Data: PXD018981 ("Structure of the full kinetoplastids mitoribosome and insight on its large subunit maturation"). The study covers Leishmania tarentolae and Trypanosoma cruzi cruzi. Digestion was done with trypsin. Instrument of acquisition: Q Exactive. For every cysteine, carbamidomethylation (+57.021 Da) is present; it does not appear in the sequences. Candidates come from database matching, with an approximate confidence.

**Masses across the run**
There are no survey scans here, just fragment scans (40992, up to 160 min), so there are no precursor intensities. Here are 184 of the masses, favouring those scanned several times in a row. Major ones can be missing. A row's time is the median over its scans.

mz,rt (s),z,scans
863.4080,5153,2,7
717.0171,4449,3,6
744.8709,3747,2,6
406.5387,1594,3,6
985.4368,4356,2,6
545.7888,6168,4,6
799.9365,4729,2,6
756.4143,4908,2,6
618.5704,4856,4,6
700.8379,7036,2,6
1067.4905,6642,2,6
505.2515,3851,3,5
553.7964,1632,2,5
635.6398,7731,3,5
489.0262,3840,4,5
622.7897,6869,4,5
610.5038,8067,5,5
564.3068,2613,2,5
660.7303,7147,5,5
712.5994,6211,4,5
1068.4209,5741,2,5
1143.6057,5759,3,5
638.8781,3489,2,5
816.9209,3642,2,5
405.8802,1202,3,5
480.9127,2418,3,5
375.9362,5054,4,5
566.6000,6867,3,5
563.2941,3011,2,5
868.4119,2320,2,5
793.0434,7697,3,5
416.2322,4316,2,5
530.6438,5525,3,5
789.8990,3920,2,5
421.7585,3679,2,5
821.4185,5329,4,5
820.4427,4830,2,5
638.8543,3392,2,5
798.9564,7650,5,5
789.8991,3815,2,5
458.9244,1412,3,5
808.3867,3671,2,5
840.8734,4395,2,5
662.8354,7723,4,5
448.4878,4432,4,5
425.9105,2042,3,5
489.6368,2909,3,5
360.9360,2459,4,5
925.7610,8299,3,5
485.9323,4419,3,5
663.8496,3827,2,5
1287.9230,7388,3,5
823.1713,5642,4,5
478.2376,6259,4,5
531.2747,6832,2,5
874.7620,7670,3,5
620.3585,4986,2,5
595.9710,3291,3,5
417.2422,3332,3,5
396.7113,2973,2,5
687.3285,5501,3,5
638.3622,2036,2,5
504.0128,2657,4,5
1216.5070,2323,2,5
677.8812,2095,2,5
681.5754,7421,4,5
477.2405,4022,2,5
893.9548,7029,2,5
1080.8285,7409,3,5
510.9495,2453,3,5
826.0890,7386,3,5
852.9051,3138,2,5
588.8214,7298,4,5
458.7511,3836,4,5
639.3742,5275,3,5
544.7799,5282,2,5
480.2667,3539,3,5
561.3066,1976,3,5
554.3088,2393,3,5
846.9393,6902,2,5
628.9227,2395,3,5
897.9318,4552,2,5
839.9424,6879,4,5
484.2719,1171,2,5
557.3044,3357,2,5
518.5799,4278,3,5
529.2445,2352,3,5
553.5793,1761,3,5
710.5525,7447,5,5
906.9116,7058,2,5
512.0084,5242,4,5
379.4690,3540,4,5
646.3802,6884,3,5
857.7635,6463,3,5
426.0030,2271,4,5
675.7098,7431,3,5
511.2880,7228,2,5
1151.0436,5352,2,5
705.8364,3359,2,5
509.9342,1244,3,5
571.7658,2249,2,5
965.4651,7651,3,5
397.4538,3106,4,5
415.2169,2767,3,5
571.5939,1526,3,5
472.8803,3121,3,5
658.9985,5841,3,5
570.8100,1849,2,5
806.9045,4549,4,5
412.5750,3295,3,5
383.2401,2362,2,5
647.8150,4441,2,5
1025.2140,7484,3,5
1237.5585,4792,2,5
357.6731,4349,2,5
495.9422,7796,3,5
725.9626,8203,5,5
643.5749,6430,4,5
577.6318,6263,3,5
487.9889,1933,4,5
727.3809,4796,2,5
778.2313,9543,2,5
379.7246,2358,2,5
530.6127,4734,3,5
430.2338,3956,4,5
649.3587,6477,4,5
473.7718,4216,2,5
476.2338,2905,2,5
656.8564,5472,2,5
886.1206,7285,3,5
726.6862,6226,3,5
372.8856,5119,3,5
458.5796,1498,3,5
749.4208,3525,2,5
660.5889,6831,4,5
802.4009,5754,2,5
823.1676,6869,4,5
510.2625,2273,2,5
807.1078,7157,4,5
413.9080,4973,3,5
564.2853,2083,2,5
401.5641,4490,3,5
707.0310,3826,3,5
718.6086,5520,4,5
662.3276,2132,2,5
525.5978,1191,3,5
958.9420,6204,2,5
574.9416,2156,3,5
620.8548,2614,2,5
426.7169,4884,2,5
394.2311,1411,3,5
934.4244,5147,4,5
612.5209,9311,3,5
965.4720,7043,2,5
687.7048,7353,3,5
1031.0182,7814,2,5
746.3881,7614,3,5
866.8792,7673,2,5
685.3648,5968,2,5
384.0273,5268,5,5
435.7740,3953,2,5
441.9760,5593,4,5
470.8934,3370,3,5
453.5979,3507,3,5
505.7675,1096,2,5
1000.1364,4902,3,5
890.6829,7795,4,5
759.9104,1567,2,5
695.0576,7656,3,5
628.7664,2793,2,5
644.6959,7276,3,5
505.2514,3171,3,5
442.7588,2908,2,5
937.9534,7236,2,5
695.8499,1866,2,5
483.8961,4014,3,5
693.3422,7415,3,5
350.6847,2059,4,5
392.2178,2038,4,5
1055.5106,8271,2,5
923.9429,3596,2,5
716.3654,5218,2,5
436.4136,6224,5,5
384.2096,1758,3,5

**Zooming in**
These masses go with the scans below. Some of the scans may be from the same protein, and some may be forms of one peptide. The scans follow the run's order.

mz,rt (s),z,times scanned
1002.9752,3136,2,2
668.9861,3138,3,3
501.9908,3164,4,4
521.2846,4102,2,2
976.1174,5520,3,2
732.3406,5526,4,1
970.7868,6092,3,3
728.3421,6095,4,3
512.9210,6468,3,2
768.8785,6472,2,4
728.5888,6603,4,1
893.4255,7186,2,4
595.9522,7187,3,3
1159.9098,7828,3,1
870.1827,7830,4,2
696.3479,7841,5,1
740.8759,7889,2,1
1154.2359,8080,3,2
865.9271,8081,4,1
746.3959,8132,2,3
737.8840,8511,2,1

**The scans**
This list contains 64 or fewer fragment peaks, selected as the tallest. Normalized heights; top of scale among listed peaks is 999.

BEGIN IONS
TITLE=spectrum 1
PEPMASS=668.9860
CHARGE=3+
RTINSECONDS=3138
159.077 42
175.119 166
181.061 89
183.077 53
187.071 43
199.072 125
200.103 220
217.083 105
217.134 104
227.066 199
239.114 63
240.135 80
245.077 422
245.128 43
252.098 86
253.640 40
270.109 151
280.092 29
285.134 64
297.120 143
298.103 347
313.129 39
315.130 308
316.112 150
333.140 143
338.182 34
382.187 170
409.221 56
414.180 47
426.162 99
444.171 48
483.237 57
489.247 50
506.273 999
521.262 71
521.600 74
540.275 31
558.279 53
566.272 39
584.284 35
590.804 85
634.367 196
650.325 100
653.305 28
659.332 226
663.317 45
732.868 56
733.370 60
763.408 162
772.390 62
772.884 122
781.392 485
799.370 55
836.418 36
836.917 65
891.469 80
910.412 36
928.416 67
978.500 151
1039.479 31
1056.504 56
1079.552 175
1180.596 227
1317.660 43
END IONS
Peaks accounted for:
159.077	int. DA-CO
175.119	y1+
187.071	int. DA
200.103	int. AQ
217.083	a2+
227.066	b2-H2O+
239.114	int. HT
245.077	b2+
245.128	y4-NH3++
253.640	y4++
285.134	int. FH
298.103	b3-H2O+
315.130	int. DAQ
316.112	b3+
338.182	y2+
382.187	int. PFH
409.221	y3+
426.162	b4-H2O+
444.171	b4+
483.237	int. PFHT
489.247	y4-NH3+
506.273	y4+
540.275	y9++
584.284	int. PFHTT
590.804	y10++
634.367	y5+
650.325	y11-H2O++
659.332	y11++
663.317	prec-NH3+++
732.868	y12++
733.370	y12++ isotope
763.408	y6+
772.390	y13-H2O++
772.884	y13-NH3++
781.392	y13++
836.418	y14-H2O++
836.917	y14-H2O++ isotope
891.469	y7+
978.500	y8+
1079.552	y9+
1180.596	y10+
1317.660	y11+
Match: EDAQPFHTTSQEKPAYR (confidence 99%)
Protein: Mitochondrial ribosomal protein S18 (LtaPh_3623400, A0A640KWC9)

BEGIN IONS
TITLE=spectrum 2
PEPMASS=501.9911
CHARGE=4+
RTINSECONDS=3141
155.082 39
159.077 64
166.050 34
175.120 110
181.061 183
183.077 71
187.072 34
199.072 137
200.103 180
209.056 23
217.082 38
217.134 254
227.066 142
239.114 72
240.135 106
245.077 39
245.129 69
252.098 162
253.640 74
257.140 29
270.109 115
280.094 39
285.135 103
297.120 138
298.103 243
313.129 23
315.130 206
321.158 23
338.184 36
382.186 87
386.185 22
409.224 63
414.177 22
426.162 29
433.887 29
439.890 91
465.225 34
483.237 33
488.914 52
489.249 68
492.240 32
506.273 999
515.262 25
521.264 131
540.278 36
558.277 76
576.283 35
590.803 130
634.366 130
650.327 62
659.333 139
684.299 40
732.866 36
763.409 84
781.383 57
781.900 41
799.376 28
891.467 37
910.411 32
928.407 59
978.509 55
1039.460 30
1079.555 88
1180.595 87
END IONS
The same neutral mass as scan 1, at another charge and at about the same time. The peaks in common include scan 1's y8+, y9+, y9++, y10+, y10++, y11++, y12++ and y13++.
Peaks accounted for:
159.077	int. DA-CO
175.120	y1+
187.072	int. DA
200.103	int. AQ
217.082	a2+
227.066	b2-H2O+
239.114	int. HT
245.077	b2+
245.129	y4-NH3++
253.640	y4++
257.140	int. FH-CO
285.135	int. FH
298.103	b3-H2O+
315.130	int. DAQ
321.158	y2-NH3+
338.184	y2+
382.186	int. PFH
386.185	int. FHT
409.224	y3+
426.162	b4-H2O+
439.890	y11+++
483.237	int. PFHT
488.914	y12+++
489.249	y4-NH3+
506.273	y4+
521.264	y13+++
540.278	y9++
590.803	y10++
634.366	y5+
650.327	y11-H2O++
659.333	y11++
732.866	y12++
763.409	y6+
781.383	y13++
891.467	y7+
978.509	y8+
1079.555	y9+
1180.595	y10+
Match: EDAQPFHTTSQEKPAYR (confidence 99%)
Protein: Mitochondrial ribosomal protein S18 (LtaPh_3623400, A0A640KWC9)

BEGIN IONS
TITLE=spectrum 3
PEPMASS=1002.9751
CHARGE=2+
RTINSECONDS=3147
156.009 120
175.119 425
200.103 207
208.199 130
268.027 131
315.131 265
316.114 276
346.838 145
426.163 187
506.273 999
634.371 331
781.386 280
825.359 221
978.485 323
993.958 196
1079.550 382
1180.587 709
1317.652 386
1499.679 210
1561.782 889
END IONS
The same neutral mass as scan 2, at another charge and at about the same time. Shared peaks include that scan's y1+, y4+, y5+, y9+, y10+ and y13++.
Peaks accounted for:
175.119	y1+
200.103	int. AQ
315.131	int. DAQ
316.114	b3+
426.163	b4-H2O+
506.273	y4+
634.371	y5+
781.386	y13++
825.359	b7+
978.485	y8+
993.958	prec-H2O++
1079.550	y9+
1180.587	y10+
1317.652	y11+
1499.679	b13+
1561.782	y13+
Match: EDAQPFHTTSQEKPAYR (confidence 99%)
Protein: Mitochondrial ribosomal protein S18 (LtaPh_3623400, A0A640KWC9)

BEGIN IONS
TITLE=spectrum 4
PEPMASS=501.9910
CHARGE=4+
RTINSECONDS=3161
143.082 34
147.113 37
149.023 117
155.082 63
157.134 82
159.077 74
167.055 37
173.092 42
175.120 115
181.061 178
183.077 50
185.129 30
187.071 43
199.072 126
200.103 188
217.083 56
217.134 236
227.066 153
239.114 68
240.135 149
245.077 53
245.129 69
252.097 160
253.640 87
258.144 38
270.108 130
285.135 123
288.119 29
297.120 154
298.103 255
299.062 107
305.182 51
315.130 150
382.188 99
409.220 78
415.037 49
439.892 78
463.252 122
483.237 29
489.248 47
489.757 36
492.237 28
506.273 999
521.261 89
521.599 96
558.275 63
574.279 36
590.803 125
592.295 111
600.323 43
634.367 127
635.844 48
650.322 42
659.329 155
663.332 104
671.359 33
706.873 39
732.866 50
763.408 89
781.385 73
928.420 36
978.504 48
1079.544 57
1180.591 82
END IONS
Same precursor as scan 2 and at about the same time. Shared peaks include that scan's y9+, y10+, y10++, y11++, y11+++, y12++, y13++ and y13+++.
Peaks accounted for:
159.077	int. DA-CO
175.120	y1+
187.071	int. DA
200.103	int. AQ
217.083	a2+
227.066	b2-H2O+
239.114	int. HT
240.135	int. EK-H2O
245.077	b2+
245.129	y4-NH3++
253.640	y4++
258.144	int. EK
285.135	int. FH
288.119	a3+
298.103	b3-H2O+
315.130	int. DAQ
382.188	int. PFH
409.220	y3+
439.892	y11+++
483.237	int. PFHT
489.248	y4-NH3+
489.757	y8++
506.273	y4+
521.261	y13+++
521.599	y13+++ isotope
590.803	y10++
634.367	y5+
650.322	y11-H2O++
659.329	y11++
732.866	y12++
763.408	y6+
781.385	y13++
978.504	y8+
1079.544	y9+
1180.591	y10+
Match: EDAQPFHTTSQEKPAYR (confidence 99%)
Protein: Mitochondrial ribosomal protein S18 (LtaPh_3623400, A0A640KWC9)

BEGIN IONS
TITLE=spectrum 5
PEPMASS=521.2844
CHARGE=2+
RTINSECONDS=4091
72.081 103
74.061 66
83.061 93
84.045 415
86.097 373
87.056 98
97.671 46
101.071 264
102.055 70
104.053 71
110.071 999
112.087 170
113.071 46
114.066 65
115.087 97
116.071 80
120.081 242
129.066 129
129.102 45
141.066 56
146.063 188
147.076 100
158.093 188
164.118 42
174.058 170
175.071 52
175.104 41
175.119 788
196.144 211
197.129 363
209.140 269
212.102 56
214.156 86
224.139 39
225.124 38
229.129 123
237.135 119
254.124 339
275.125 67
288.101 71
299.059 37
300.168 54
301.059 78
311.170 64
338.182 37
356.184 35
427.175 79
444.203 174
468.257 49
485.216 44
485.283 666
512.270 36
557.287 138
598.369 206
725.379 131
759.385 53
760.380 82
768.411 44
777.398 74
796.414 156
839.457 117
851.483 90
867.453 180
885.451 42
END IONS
Peaks accounted for:
86.097	L/I immonium
87.056	N immonium
104.053	M immonium
112.087	R-NH3 immonium
146.063	a1+
158.093	y1-NH3+
174.058	b1+
175.119	y1+
229.129	y2-NH3+
288.101	b2+
300.168	y3-NH3+
311.170	int. PAAA
427.175	b3-NH3+
444.203	b3+
468.257	y5-NH3+
485.283	y5+
557.287	b4+
598.369	y6+
725.379	b6+
796.414	b7+
839.457	a8+
851.483	y8-NH3+
867.453	b8+
Match: (ac)-MNRIPAAAR (confidence 99%)
Protein: Mitochondrial ribosomal protein S18 (LtaPh_3623400, A0A640KWC9)

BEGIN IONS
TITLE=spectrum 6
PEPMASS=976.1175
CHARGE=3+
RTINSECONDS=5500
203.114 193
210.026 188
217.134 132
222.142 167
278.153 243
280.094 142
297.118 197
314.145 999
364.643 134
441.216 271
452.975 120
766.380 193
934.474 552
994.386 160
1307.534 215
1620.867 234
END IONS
Peaks accounted for:
278.153	y2+
297.118	b3-NH3+
314.145	b3+
441.216	y3+
766.380	y6+
934.474	y8+
Match: NAQPFDM(ox)EDKDPQGFQKPAPEVYMK (confidence 90%)
Protein: Mitochondrial ribosomal protein S18 (LtaPh_3623400, A0A640KWC9)

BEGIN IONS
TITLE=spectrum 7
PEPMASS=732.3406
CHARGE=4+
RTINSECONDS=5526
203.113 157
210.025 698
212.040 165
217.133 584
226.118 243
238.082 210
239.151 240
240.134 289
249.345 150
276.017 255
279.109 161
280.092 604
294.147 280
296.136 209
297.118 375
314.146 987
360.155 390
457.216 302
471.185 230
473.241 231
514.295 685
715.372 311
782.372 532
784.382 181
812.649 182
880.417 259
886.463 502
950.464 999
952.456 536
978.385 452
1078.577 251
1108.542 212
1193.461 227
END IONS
Peaks accounted for:
294.147	y2+
296.136	b3-H2O+
297.118	b3-NH3+
314.146	b3+
360.155	int. PFD
457.216	y3+
782.372	y6+
886.463	y8-CH4SO+
950.464	y8+
1078.577	y9+
Match: NAQPFDMEDKDPQGFQKPAPEVYM(ox)K (confidence 90%)
Protein: Mitochondrial ribosomal protein S18 (LtaPh_3623400, A0A640KWC9)

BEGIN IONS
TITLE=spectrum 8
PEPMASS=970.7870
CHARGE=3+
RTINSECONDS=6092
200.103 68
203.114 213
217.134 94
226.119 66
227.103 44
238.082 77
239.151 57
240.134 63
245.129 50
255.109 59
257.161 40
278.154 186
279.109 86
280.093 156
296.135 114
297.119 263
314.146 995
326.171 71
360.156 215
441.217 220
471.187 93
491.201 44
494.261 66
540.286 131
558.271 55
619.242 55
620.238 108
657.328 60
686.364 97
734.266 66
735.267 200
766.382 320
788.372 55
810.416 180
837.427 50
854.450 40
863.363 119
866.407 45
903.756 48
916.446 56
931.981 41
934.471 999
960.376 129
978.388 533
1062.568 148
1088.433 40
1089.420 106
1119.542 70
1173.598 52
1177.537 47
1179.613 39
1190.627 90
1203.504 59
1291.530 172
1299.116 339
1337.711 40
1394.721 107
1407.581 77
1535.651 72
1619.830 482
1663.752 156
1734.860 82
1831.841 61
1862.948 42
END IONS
Against scan 6, the neutral mass is about 15.99 Da lighter. Recurring here: scan 6's b3+, y2+, y3+, y6+ and y8+.
Peaks accounted for:
200.103	int. AQ
217.134	int. PF-CO
226.119	int. QP
227.103	int. PE
245.129	int. PF
257.161	int. QK
278.154	y2+
296.135	b3-H2O+
297.119	b3-NH3+
314.146	b3+
326.171	int. PEV
360.156	int. PFD
441.217	y3+
494.261	int. PAPEV
540.286	y4+
558.271	b5+
620.238	int. PFDME
657.328	int. PAPEVY
686.364	int. PQGFQK
735.267	int. PFDMED
766.382	y6+
810.416	y14++
837.427	y7+
866.407	y22+++
931.981	y16++
934.471	y8+
1062.568	y9+
1119.542	y19++
1173.598	y10-NH3+
1177.537	b21-NH3++
1190.627	y10+
1291.530	b11+
1299.116	y22++
1337.711	y11+
1394.721	y12+
1619.830	y14+
1734.860	y15+
1862.948	y16+
Match: NAQPFDMEDKDPQGFQKPAPEVYMK (confidence 99%)
Protein: Mitochondrial ribosomal protein S18 (LtaPh_3623400, A0A640KWC9)

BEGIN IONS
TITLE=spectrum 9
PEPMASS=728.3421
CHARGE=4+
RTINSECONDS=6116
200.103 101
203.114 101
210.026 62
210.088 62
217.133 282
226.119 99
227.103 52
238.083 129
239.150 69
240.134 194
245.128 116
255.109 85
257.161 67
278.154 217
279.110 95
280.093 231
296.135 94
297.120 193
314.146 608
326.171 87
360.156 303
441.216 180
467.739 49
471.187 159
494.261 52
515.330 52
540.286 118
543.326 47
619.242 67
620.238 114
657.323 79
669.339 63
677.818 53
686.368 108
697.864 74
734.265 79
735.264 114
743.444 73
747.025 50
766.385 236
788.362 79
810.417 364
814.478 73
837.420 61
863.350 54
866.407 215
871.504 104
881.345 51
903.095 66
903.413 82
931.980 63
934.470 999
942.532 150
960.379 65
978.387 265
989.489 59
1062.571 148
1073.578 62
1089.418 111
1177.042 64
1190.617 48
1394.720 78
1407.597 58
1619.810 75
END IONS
Same neutral mass as scan 8, at another charge and at about the same time. Shared peaks include scan 8's y8+, y9+, y10+, y12+, y14+, y14++, y16++ and y22+++.
Peaks accounted for:
200.103	int. AQ
217.133	int. PF-CO
226.119	int. QP
227.103	int. PE
245.128	int. PF
257.161	int. QK
278.154	y2+
296.135	b3-H2O+
297.120	b3-NH3+
314.146	b3+
326.171	int. PEV
360.156	int. PFD
441.216	y3+
467.739	y8++
494.261	int. PAPEV
540.286	y4+
620.238	int. PFDME
657.323	int. PAPEVY
669.339	y5+
697.864	y12++
735.264	int. PFDMED
766.385	y6+
810.417	y14++
837.420	y7+
866.407	y22+++
931.980	y16++
934.470	y8+
989.489	y17++
1062.571	y9+
1177.042	y20++
1190.617	y10+
1394.720	y12+
1619.810	y14+
Match: NAQPFDMEDKDPQGFQKPAPEVYMK (confidence 99%)
Protein: Mitochondrial ribosomal protein S18 (LtaPh_3623400, A0A640KWC9)

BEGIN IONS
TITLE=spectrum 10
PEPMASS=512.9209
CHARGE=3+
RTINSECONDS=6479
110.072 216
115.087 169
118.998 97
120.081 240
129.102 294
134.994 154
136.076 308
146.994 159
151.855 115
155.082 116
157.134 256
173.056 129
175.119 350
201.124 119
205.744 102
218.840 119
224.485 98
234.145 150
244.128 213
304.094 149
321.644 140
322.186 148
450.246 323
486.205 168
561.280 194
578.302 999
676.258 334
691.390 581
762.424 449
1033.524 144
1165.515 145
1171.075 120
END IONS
Peaks accounted for:
120.081	F immonium
173.056	int. GD
175.119	y1+
201.124	int. TV
304.094	b3+
322.186	y2+
450.246	y3+
486.205	b5-H2O+
561.280	y4-NH3+
578.302	y4+
676.258	b7+
691.390	y5+
762.424	y6+
1033.524	y9+
Match: MGDTVGDVAIQQFR (confidence 99%)
Protein: Mitochondrial ribosomal protein S18 (LtaPh_3623400, A0A640KWC9)

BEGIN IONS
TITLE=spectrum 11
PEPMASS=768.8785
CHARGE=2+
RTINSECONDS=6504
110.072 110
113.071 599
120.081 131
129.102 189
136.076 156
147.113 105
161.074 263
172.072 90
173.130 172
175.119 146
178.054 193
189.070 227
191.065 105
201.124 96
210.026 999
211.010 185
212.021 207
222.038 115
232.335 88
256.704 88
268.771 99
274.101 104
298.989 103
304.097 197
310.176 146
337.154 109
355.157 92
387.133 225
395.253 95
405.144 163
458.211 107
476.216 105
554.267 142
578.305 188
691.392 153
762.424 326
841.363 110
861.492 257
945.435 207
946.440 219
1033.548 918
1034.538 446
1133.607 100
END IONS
Same neutral mass as scan 10, at another charge and at about the same time. The peaks in common include that scan's b3+, y1+, y4+, y5+ and y6+.
Peaks accounted for:
120.081	F immonium
161.074	a2+
175.119	y1+
189.070	b2+
304.097	b3+
387.133	b4-H2O+
405.144	b4+
578.305	y4+
691.392	y5+
762.424	y6+
861.492	y7+
1033.548	y9+
Match: MGDTVGDVAIQQFR (confidence 99%)
Protein: Mitochondrial ribosomal protein S18 (LtaPh_3623400, A0A640KWC9)

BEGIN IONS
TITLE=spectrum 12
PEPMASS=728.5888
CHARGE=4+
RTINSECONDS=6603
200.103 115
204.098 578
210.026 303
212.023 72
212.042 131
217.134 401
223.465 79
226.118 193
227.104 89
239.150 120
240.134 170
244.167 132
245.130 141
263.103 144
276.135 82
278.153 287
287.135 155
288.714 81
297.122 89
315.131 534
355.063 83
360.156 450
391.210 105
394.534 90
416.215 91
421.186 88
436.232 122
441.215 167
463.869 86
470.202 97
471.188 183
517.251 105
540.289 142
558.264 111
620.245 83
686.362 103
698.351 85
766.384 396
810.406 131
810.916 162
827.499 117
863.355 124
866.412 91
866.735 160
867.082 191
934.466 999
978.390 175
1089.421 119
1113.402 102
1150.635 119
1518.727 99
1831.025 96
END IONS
Against scan 9, the neutral mass is about 0.99 Da heavier. Shared peaks include that scan's y2+, y3+, y4+, y6+, y8+, y14++ and y22+++. Moved by the same mass: scan 9's b3+ to 315.131.
Peaks accounted for:
278.153	y2+
287.135	a3+
297.122	b3-H2O+
315.131	b3+
360.156	int. PFD
441.215	y3+
540.289	y4+
558.264	int. PQGFQ
686.362	int. PQGFQK
766.384	y6+
810.406	y14++
866.412	y22+++
934.466	y8+
Match: N(deam)AQPFDMEDKDPQGFQKPAPEVYMK (confidence 75%); or NAQ(deam)PFDMEDKDPQGFQKPAPEVYMK (confidence 5%)
Protein: Mitochondrial ribosomal protein S18 (LtaPh_3623400, A0A640KWC9)

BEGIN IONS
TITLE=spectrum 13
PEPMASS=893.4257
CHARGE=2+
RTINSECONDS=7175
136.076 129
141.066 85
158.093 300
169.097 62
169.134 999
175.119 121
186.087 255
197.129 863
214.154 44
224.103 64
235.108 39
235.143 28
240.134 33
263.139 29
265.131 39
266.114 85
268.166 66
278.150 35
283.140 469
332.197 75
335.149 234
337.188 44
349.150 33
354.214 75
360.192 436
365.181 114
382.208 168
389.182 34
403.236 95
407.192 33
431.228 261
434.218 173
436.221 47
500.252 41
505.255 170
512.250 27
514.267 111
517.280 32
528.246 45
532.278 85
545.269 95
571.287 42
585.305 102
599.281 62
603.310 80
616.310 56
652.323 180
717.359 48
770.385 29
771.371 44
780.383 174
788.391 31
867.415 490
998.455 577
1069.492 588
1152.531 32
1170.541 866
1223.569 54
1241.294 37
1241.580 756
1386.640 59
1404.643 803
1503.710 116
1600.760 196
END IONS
Peaks accounted for:
136.076	Y immonium
158.093	a2+
169.097	int. AP
169.134	int. PV-CO
175.119	y1+
186.087	b2+
197.129	int. PV
235.108	int. YA
235.143	int. VY-CO
263.139	int. VY
265.131	b3-H2O+
266.114	b3-NH3+
268.166	int. APV
283.140	b3+
335.149	y2+
354.214	a4+
360.192	int. PVY
365.181	b4-NH3+
382.208	b4+
407.192	int. YATA
431.228	int. APVY
434.218	y3+
505.255	y4+
517.280	a5+
528.246	b5-NH3+
532.278	int. PVYAT
545.269	b5+
599.281	b6-NH3+
603.310	int. PVYATA
616.310	b6+
652.323	y5+
717.359	b7+
770.385	b8-H2O+
771.371	b8-NH3+
780.383	y6+
788.391	b8+
867.415	y7+
998.455	y8+
1069.492	y9+
1152.531	y10-H2O+
1170.541	y10+
1223.569	y11-H2O+
1241.580	y11+
1386.640	y12-H2O+
1404.643	y12+
1503.710	y13+
1600.760	y14+
Match: NAPVYATAMSQFAVCR (confidence 99%)
Protein: Mitochondrial ribosomal protein S18 (LtaPh_3623400, A0A640KWC9)

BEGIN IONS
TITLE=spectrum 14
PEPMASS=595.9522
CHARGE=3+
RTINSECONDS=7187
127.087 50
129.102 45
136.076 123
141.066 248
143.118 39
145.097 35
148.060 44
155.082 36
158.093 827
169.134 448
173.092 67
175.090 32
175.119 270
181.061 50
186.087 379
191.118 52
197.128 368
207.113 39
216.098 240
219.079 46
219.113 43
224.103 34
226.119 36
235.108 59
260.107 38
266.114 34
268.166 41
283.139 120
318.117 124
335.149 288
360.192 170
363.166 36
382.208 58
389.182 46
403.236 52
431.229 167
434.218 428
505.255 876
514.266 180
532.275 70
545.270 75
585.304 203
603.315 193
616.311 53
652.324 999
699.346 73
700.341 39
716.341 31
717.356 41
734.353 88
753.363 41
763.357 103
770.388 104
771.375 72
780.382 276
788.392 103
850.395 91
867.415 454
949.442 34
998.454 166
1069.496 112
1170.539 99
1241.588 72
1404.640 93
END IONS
Same neutral mass as scan 13, in a different charge state and at about the same time. Recurring here: scan 13's y4+, y5+, y6+, y7+, y8+, y9+, y10+ and y12+.
Peaks accounted for:
136.076	Y immonium
145.097	int. AT-CO
155.082	int. AT-H2O
158.093	a2+
169.134	int. PV-CO
173.092	int. AT
175.119	y1+
186.087	b2+
191.118	int. FA-CO
197.128	int. PV
207.113	int. YA-CO
216.098	int. SQ
219.079	int. MS
219.113	int. FA
235.108	int. YA
260.107	int. VC
266.114	b3-NH3+
268.166	int. APV
283.139	b3+
335.149	y2+
360.192	int. PVY
363.166	int. SQF
382.208	b4+
431.229	int. APVY
434.218	y3+
505.255	y4+
532.275	int. PVYAT
545.270	b5+
603.315	int. PVYATA
616.311	b6+
652.324	y5+
699.346	b7-H2O+
717.356	b7+
763.357	y6-NH3+
770.388	b8-H2O+
771.375	b8-NH3+
780.382	y6+
788.392	b8+
850.395	y7-NH3+
867.415	y7+
998.454	y8+
1069.496	y9+
1170.539	y10+
1404.640	y12+
Match: NAPVYATAMSQFAVCR (confidence 99%)
Protein: Mitochondrial ribosomal protein S18 (LtaPh_3623400, A0A640KWC9)

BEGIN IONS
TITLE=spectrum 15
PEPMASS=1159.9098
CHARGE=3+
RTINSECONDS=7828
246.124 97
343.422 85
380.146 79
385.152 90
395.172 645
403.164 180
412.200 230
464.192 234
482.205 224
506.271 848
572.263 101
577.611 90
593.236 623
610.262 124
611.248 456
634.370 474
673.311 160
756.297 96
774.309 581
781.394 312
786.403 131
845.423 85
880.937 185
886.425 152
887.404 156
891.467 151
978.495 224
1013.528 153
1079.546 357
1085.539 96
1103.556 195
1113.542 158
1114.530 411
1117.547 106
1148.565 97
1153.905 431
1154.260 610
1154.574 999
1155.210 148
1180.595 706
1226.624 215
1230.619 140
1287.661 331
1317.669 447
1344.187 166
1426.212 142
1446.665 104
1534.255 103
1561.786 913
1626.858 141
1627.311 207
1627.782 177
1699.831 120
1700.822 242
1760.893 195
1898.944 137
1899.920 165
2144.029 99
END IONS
Against scan 1, this peptide measures about 1472.77 Da heavier. Recurring here: that scan's y4+, y5+, y7+, y8+, y9+, y10+, y11+ and y13++.
Peaks accounted for:
380.146	int. SEY
385.152	int. WSE-H2O
395.172	b3-NH3+
403.164	int. WSE
412.200	b3+
482.205	b4-NH3+
506.271	y4+
610.262	b5-H2O+
611.248	b5-NH3+
634.370	y5+
774.309	b6-NH3+
781.394	y13++
845.423	y14++
880.937	y15++
886.425	b7-H2O+
887.404	b7-NH3+
891.467	y7+
978.495	y8+
1079.546	y9+
1113.542	b9-H2O+
1114.530	b9-NH3+
1117.547	y19++
1153.905	prec-H2O+++
1180.595	y10+
1226.624	b10-H2O+
1230.619	y21++
1287.661	y22++
1317.669	y11+
1344.187	y23++
1561.786	y13+
1699.831	b14-H2O+
1700.822	b14-NH3+
1760.893	y15+
1898.944	b16-H2O+
1899.920	b16-NH3+
2144.029	b18-NH3+
Match: QPWSEYINLLTKEDAQPFHTTSQEKPAYR (confidence 99%)
Protein: Mitochondrial ribosomal protein S18 (LtaPh_3623400, A0A640KWC9)

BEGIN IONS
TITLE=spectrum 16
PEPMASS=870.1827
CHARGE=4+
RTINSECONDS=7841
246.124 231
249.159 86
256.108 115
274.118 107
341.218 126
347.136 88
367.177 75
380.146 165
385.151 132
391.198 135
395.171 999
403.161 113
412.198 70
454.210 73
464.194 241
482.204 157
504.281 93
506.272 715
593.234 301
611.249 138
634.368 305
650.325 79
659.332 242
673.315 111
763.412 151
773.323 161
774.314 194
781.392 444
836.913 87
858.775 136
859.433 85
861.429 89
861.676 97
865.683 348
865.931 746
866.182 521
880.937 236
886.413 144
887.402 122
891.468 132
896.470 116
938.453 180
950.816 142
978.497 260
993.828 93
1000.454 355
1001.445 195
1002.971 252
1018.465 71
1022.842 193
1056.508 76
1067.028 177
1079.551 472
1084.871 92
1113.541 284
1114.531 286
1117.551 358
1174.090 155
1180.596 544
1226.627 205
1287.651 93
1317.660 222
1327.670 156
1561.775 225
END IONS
The same neutral mass as scan 15, at another charge and at about the same time. The peaks in common include that scan's y9+, y10+, y11+, y13+, y13++, y15++, y19++ and y22++.
Peaks accounted for:
246.124	int. WS-CO
256.108	int. WS-H2O
274.118	int. WS
341.218	int. INL
380.146	int. SEY
385.151	int. WSE-H2O
391.198	int. YIN
395.171	b3-NH3+
403.161	int. WSE
412.198	b3+
482.204	b4-NH3+
504.281	int. YINL
506.272	y4+
611.249	b5-NH3+
634.368	y5+
650.325	y11-H2O++
659.332	y11++
763.412	y6+
773.323	b6-H2O+
774.314	b6-NH3+
781.392	y13++
836.913	y14-NH3++
858.775	y22+++
859.433	b14++
865.683	prec-H2O++++
865.931	prec-NH3++++
866.182	prec-NH3++++ isotope
880.937	y15++
886.413	b7-H2O+
887.402	b7-NH3+
891.468	y7+
896.470	y23+++
938.453	y16++
950.816	y24+++
978.497	y8+
993.828	y25+++
1000.454	b8-H2O+
1001.445	b8-NH3+
1002.971	y17++
1018.465	b8+
1022.842	y26+++
1067.028	y18++
1079.551	y9+
1084.871	y27+++
1113.541	b9-H2O+
1114.531	b9-NH3+
1117.551	y19++
1174.090	y20++
1180.596	y10+
1226.627	b10-H2O+
1287.651	y22++
1317.660	y11+
1327.670	b11-H2O+
1561.775	y13+
Match: QPWSEYINLLTKEDAQPFHTTSQEKPAYR (confidence 99%)
Protein: Mitochondrial ribosomal protein S18 (LtaPh_3623400, A0A640KWC9)

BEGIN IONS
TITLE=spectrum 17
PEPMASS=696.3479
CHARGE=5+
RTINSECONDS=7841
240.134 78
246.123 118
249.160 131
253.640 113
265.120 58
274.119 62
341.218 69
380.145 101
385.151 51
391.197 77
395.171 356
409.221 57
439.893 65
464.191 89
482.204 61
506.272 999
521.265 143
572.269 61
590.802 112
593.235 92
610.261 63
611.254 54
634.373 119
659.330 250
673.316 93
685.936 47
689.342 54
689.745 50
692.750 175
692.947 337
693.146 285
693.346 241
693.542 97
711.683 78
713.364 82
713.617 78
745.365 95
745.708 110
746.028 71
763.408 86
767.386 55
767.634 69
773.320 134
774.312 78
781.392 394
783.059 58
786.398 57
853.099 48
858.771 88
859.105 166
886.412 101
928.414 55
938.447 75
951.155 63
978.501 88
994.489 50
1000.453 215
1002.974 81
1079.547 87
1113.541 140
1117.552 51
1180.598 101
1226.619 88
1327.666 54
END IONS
Same neutral mass as scan 16, in a different charge state and at about the same time. The peaks in common include that scan's y9+, y10+, y11++, y13++, y16++, y17++, y19++ and y22+++.
Peaks accounted for:
246.123	int. WS-CO
253.640	y4++
274.119	int. WS
341.218	int. INL
380.145	int. SEY
391.197	int. YIN
395.171	b3-NH3+
409.221	y3+
439.893	y11+++
482.204	b4-NH3+
506.272	y4+
521.265	y13+++
590.802	y10++
610.261	b5-H2O+
634.373	y5+
659.330	y11++
692.750	prec-H2O^5
692.947	prec-NH3^5
693.146	prec-NH3^5 isotope
693.346	prec-NH3^5 2nd isotope
693.542	prec-NH3^5 3rd isotope
711.683	y18+++
745.365	y19+++
763.408	y6+
773.320	b6-H2O+
774.312	b6-NH3+
781.392	y13++
783.059	y20+++
858.771	y22+++
859.105	y22+++ isotope
886.412	b7-H2O+
938.447	y16++
978.501	y8+
1000.453	b8-H2O+
1002.974	y17++
1079.547	y9+
1113.541	b9-H2O+
1117.552	y19++
1180.598	y10+
1226.619	b10-H2O+
1327.666	b11-H2O+
Match: QPWSEYINLLTKEDAQPFHTTSQEKPAYR (confidence 99%)
Protein: Mitochondrial ribosomal protein S18 (LtaPh_3623400, A0A640KWC9)

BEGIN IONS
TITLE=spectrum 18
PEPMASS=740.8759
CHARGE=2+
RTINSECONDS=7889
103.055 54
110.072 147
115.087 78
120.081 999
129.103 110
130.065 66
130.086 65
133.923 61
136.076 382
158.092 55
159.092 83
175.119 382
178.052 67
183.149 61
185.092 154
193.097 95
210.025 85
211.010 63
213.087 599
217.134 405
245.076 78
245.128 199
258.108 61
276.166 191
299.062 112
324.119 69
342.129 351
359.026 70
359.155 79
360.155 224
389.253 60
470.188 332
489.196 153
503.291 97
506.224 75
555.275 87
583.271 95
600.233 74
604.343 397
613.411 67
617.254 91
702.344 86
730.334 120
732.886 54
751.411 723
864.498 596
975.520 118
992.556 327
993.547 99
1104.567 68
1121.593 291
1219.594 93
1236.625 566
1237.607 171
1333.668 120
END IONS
Peaks accounted for:
120.081	F immonium
158.092	y1-NH3+
175.119	y1+
185.092	int. PD-CO
213.087	int. PD
217.134	a2+
245.076	int. DE
245.128	b2+
258.108	int. EQ
276.166	y2+
324.119	int. PDE-H2O
342.129	int. PDE
360.155	b3+
389.253	y3+
470.188	int. PDEQ
489.196	b4+
503.291	y4+
583.271	int. PDEQL
600.233	b5-NH3+
604.343	y5+
617.254	b5+
702.344	a6+
730.334	b6+
751.411	y6+
864.498	y7+
975.520	y8-NH3+
992.556	y8+
1104.567	y9-NH3+
1121.593	y9+
1219.594	y10-NH3+
1236.625	y10+
1333.668	y11+
Match: FPDEQLFTNLTR (confidence 99%)
Protein: Mitochondrial ribosomal protein S18 (LtaPh_3623400, A0A640KWC9)

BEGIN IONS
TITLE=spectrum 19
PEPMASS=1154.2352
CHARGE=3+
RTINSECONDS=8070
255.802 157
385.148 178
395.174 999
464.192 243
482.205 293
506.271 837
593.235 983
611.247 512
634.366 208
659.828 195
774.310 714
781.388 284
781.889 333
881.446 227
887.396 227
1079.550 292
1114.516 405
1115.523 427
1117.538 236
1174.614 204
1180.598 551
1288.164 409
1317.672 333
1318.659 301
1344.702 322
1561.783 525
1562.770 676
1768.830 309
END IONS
Compared with scan 16, this peptide measures about 17.02 Da lighter. Recurring here: that scan's y4+, y5+, y9+, y10+, y11+, y13+, y13++ and y19++. Moved by the same mass: scan 16's b3+ to 395.174.
Peaks accounted for:
395.174	b3+
464.192	b4-H2O+
482.205	b4+
506.271	y4+
593.235	b5-H2O+
611.247	b5+
634.366	y5+
774.310	b6+
781.388	y13++
781.889	y13++ isotope
887.396	b7+
1079.550	y9+
1114.516	b9+
1115.523	b9+ isotope
1117.538	y19++
1180.598	y10+
1317.672	y11+
1561.783	y13+
Match: (pyro)-QPWSEYINLLTKEDAQPFHTTSQEKPAYR (confidence 90%)
Protein: Mitochondrial ribosomal protein S18 (LtaPh_3623400, A0A640KWC9)

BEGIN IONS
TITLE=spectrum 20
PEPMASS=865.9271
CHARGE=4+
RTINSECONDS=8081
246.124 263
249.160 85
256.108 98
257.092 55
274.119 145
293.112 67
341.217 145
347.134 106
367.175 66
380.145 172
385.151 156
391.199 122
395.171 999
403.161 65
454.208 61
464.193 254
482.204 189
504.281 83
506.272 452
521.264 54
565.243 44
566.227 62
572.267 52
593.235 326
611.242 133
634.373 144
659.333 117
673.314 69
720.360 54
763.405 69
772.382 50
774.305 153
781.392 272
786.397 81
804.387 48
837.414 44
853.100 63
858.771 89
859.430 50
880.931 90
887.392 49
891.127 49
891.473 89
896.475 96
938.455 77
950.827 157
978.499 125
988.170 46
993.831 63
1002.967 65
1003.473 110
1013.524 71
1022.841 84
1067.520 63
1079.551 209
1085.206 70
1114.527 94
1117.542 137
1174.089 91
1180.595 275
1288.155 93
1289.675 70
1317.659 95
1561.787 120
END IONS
Same neutral mass as scan 19, at another charge and at about the same time. Recurring here: that scan's y4+, y5+, y9+, y10+, y11+, y13+, y13++ and y19++.
Peaks accounted for:
246.124	int. WS-CO
256.108	int. WS-H2O
274.119	int. WS
293.112	int. EY
341.217	int. INL
367.175	a3+
380.145	int. SEY
385.151	int. WSE-H2O
391.199	int. YIN
395.171	b3+
403.161	int. WSE
454.208	a4+
464.193	b4-H2O+
482.204	b4+
504.281	int. YINL
506.272	y4+
521.264	y13+++
566.227	int. WSEY
593.235	b5-H2O+
611.242	b5+
634.373	y5+
659.333	y11++
720.360	b12-NH3++
763.405	y6+
772.382	y13-H2O++
774.305	b6+
781.392	y13++
858.771	y22+++
880.931	y15++
887.392	b7+
891.473	y7+
896.475	y23+++
938.455	y16++
950.827	y24+++
978.499	y8+
993.831	y25+++
1002.967	y17++
1003.473	y17++ isotope
1022.841	y26+++
1079.551	y9+
1114.527	b9+
1117.542	y19++
1174.089	y20++
1180.595	y10+
1317.659	y11+
1561.787	y13+
Match: (pyro)-QPWSEYINLLTKEDAQPFHTTSQEKPAYR (confidence 99%)
Protein: Mitochondrial ribosomal protein S18 (LtaPh_3623400, A0A640KWC9)

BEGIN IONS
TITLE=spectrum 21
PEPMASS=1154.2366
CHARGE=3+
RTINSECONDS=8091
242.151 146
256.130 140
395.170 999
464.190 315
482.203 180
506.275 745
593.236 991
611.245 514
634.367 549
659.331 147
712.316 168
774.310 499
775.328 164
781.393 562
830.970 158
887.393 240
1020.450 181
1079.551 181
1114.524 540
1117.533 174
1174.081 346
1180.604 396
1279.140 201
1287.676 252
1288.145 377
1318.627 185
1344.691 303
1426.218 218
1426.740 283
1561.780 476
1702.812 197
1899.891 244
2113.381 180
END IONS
The same precursor as scan 19 and at about the same time. Shared peaks include that scan's b9+, y4+, y5+, y9+, y10+, y13+, y13++ and y19++.
Peaks accounted for:
395.170	b3+
464.190	b4-H2O+
482.203	b4+
506.275	y4+
593.236	b5-H2O+
611.245	b5+
634.367	y5+
659.331	y11++
774.310	b6+
781.393	y13++
887.393	b7+
1079.551	y9+
1114.524	b9+
1117.533	y19++
1174.081	y20++
1180.604	y10+
1279.140	y22-NH3++
1561.780	y13+
1899.891	b16+
Match: (pyro)-QPWSEYINLLTKEDAQPFHTTSQEKPAYR (confidence 90%)
Protein: Mitochondrial ribosomal protein S18 (LtaPh_3623400, A0A640KWC9)

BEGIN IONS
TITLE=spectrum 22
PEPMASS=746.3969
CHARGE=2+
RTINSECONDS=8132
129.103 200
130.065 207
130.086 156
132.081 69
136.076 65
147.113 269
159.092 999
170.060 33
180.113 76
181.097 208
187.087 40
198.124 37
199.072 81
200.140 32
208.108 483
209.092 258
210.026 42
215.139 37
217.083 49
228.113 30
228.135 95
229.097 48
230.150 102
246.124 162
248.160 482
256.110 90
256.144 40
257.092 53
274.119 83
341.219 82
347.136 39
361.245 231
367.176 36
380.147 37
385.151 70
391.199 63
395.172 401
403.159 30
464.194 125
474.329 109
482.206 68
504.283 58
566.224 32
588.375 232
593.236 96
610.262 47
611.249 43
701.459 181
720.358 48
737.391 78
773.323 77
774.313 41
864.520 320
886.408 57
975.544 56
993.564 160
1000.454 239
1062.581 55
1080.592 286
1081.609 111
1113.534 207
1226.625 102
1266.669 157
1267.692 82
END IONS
Peaks accounted for:
129.103	y1-H2O+
130.086	y1-NH3+
136.076	Y immonium
147.113	y1+
159.092	W immonium
198.124	a2+
199.072	int. SE-H2O
200.140	int. IN-CO
208.108	b2-H2O+
209.092	b2-NH3+
215.139	int. LT
217.083	int. SE
228.135	int. IN
230.150	y2-H2O+
246.124	int. WS-CO
248.160	y2+
256.110	int. WS-H2O
274.119	int. WS
341.219	int. INL
361.245	y3+
380.147	int. SEY
385.151	int. WSE-H2O
391.199	int. YIN
395.172	b3-NH3+
403.159	int. WSE
474.329	y4+
482.206	b4-NH3+
504.283	int. YINL
566.224	int. WSEY
588.375	y5+
610.262	b5-H2O+
611.249	b5-NH3+
701.459	y6+
737.391	prec-H2O++
773.323	b6-H2O+
774.313	b6-NH3+
864.520	y7+
886.408	b7-H2O+
975.544	y8-H2O+
993.564	y8+
1000.454	b8-H2O+
1062.581	y9-H2O+
1080.592	y9+
1113.534	b9-H2O+
1226.625	b10-H2O+
1266.669	y10+
Match: QPWSEYINLLTK (confidence 99%)
Protein: Mitochondrial ribosomal protein S18 (LtaPh_3623400, A0A640KWC9)

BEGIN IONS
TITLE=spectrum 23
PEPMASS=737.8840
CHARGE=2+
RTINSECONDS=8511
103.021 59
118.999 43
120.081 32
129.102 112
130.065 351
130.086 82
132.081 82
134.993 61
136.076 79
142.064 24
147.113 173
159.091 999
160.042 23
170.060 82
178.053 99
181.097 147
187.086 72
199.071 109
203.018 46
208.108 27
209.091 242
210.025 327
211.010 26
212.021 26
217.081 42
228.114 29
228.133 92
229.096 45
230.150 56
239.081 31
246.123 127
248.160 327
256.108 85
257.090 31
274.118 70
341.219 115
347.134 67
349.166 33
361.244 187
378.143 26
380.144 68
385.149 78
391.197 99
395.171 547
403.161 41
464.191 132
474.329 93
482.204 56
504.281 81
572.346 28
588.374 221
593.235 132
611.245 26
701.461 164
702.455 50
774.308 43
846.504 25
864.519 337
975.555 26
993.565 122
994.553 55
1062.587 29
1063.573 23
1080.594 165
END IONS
Against scan 22, the neutral mass is about 17.03 Da lighter. Recurring here: scan 22's y2+, y3+, y4+, y5+, y6+, y7+, y8+ and y9+.
Peaks accounted for:
129.102	y1-H2O+
130.086	y1-NH3+
136.076	Y immonium
147.113	y1+
159.091	W immonium
181.097	a2+
199.071	int. SE-H2O
209.091	b2+
217.081	int. SE
228.133	int. IN
230.150	y2-H2O+
246.123	int. WS-CO
248.160	y2+
256.108	int. WS-H2O
274.118	int. WS
341.219	int. INL
361.244	y3+
378.143	b3-NH3+
380.144	int. SEY
385.149	int. WSE-H2O
391.197	int. YIN
395.171	b3+
403.161	int. WSE
464.191	b4-H2O+
474.329	y4+
482.204	b4+
504.281	int. YINL
588.374	y5+
593.235	b5-H2O+
611.245	b5+
701.461	y6+
774.308	b6+
846.504	y7-H2O+
864.519	y7+
975.555	y8-H2O+
993.565	y8+
1062.587	y9-H2O+
1063.573	y9-NH3+
1080.594	y9+
Match: (pyro)-QPWSEYINLLTK (confidence 99%)
Protein: Mitochondrial ribosomal protein S18 (LtaPh_3623400, A0A640KWC9)

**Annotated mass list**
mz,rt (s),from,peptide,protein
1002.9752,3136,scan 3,EDAQPFHTTSQEKPAYR,Mitochondrial ribosomal protein S18 (A0A640KWC9)
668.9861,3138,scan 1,EDAQPFHTTSQEKPAYR,Mitochondrial ribosomal protein S18 (A0A640KWC9)
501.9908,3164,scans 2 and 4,EDAQPFHTTSQEKPAYR,Mitochondrial ribosomal protein S18 (A0A640KWC9)
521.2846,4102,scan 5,(ac)-MNRIPAAAR,Mitochondrial ribosomal protein S18 (A0A640KWC9)
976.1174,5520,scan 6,NAQPFDM(ox)EDKDPQGFQKPAPEVYMK,Mitochondrial ribosomal protein S18 (A0A640KWC9)
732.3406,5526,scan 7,NAQPFDMEDKDPQGFQKPAPEVYM(ox)K,Mitochondrial ribosomal protein S18 (A0A640KWC9)
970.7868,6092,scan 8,NAQPFDMEDKDPQGFQKPAPEVYMK,Mitochondrial ribosomal protein S18 (A0A640KWC9)
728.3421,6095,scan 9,NAQPFDMEDKDPQGFQKPAPEVYMK,Mitochondrial ribosomal protein S18 (A0A640KWC9)
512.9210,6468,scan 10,MGDTVGDVAIQQFR,Mitochondrial ribosomal protein S18 (A0A640KWC9)
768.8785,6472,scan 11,MGDTVGDVAIQQFR,Mitochondrial ribosomal protein S18 (A0A640KWC9)
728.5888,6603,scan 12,N(deam)AQPFDMEDKDPQGFQKPAPEVYMK (site uncertain),Mitochondrial ribosomal protein S18 (A0A640KWC9)
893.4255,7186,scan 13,NAPVYATAMSQFAVCR,Mitochondrial ribosomal protein S18 (A0A640KWC9)
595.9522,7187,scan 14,NAPVYATAMSQFAVCR,Mitochondrial ribosomal protein S18 (A0A640KWC9)
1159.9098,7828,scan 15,QPWSEYINLLTKEDAQPFHTTSQEKPAYR,Mitochondrial ribosomal protein S18 (A0A640KWC9)
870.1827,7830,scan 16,QPWSEYINLLTKEDAQPFHTTSQEKPAYR,Mitochondrial ribosomal protein S18 (A0A640KWC9)
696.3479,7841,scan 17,QPWSEYINLLTKEDAQPFHTTSQEKPAYR,Mitochondrial ribosomal protein S18 (A0A640KWC9)
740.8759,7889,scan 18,FPDEQLFTNLTR,Mitochondrial ribosomal protein S18 (A0A640KWC9)
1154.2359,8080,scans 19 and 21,(pyro)-QPWSEYINLLTKEDAQPFHTTSQEKPAYR,Mitochondrial ribosomal protein S18 (A0A640KWC9)
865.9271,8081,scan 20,(pyro)-QPWSEYINLLTKEDAQPFHTTSQEKPAYR,Mitochondrial ribosomal protein S18 (A0A640KWC9)
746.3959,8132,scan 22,QPWSEYINLLTK,Mitochondrial ribosomal protein S18 (A0A640KWC9)
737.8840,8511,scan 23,(pyro)-QPWSEYINLLTK,Mitochondrial ribosomal protein S18 (A0A640KWC9)

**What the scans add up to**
- Scans 1, 2, 3, 4, 5, 6, 7, 8, 9, 10, 11, 12, 13, 14, 15, 16, 17, 18, 19, 20, 21, 22 and 23: 8 peptides of Mitochondrial ribosomal protein S18 (LtaPh_3623400, A0A640KWC9). These scans cover residues 1-54, 76-87 and 90-128 of its 325 residues.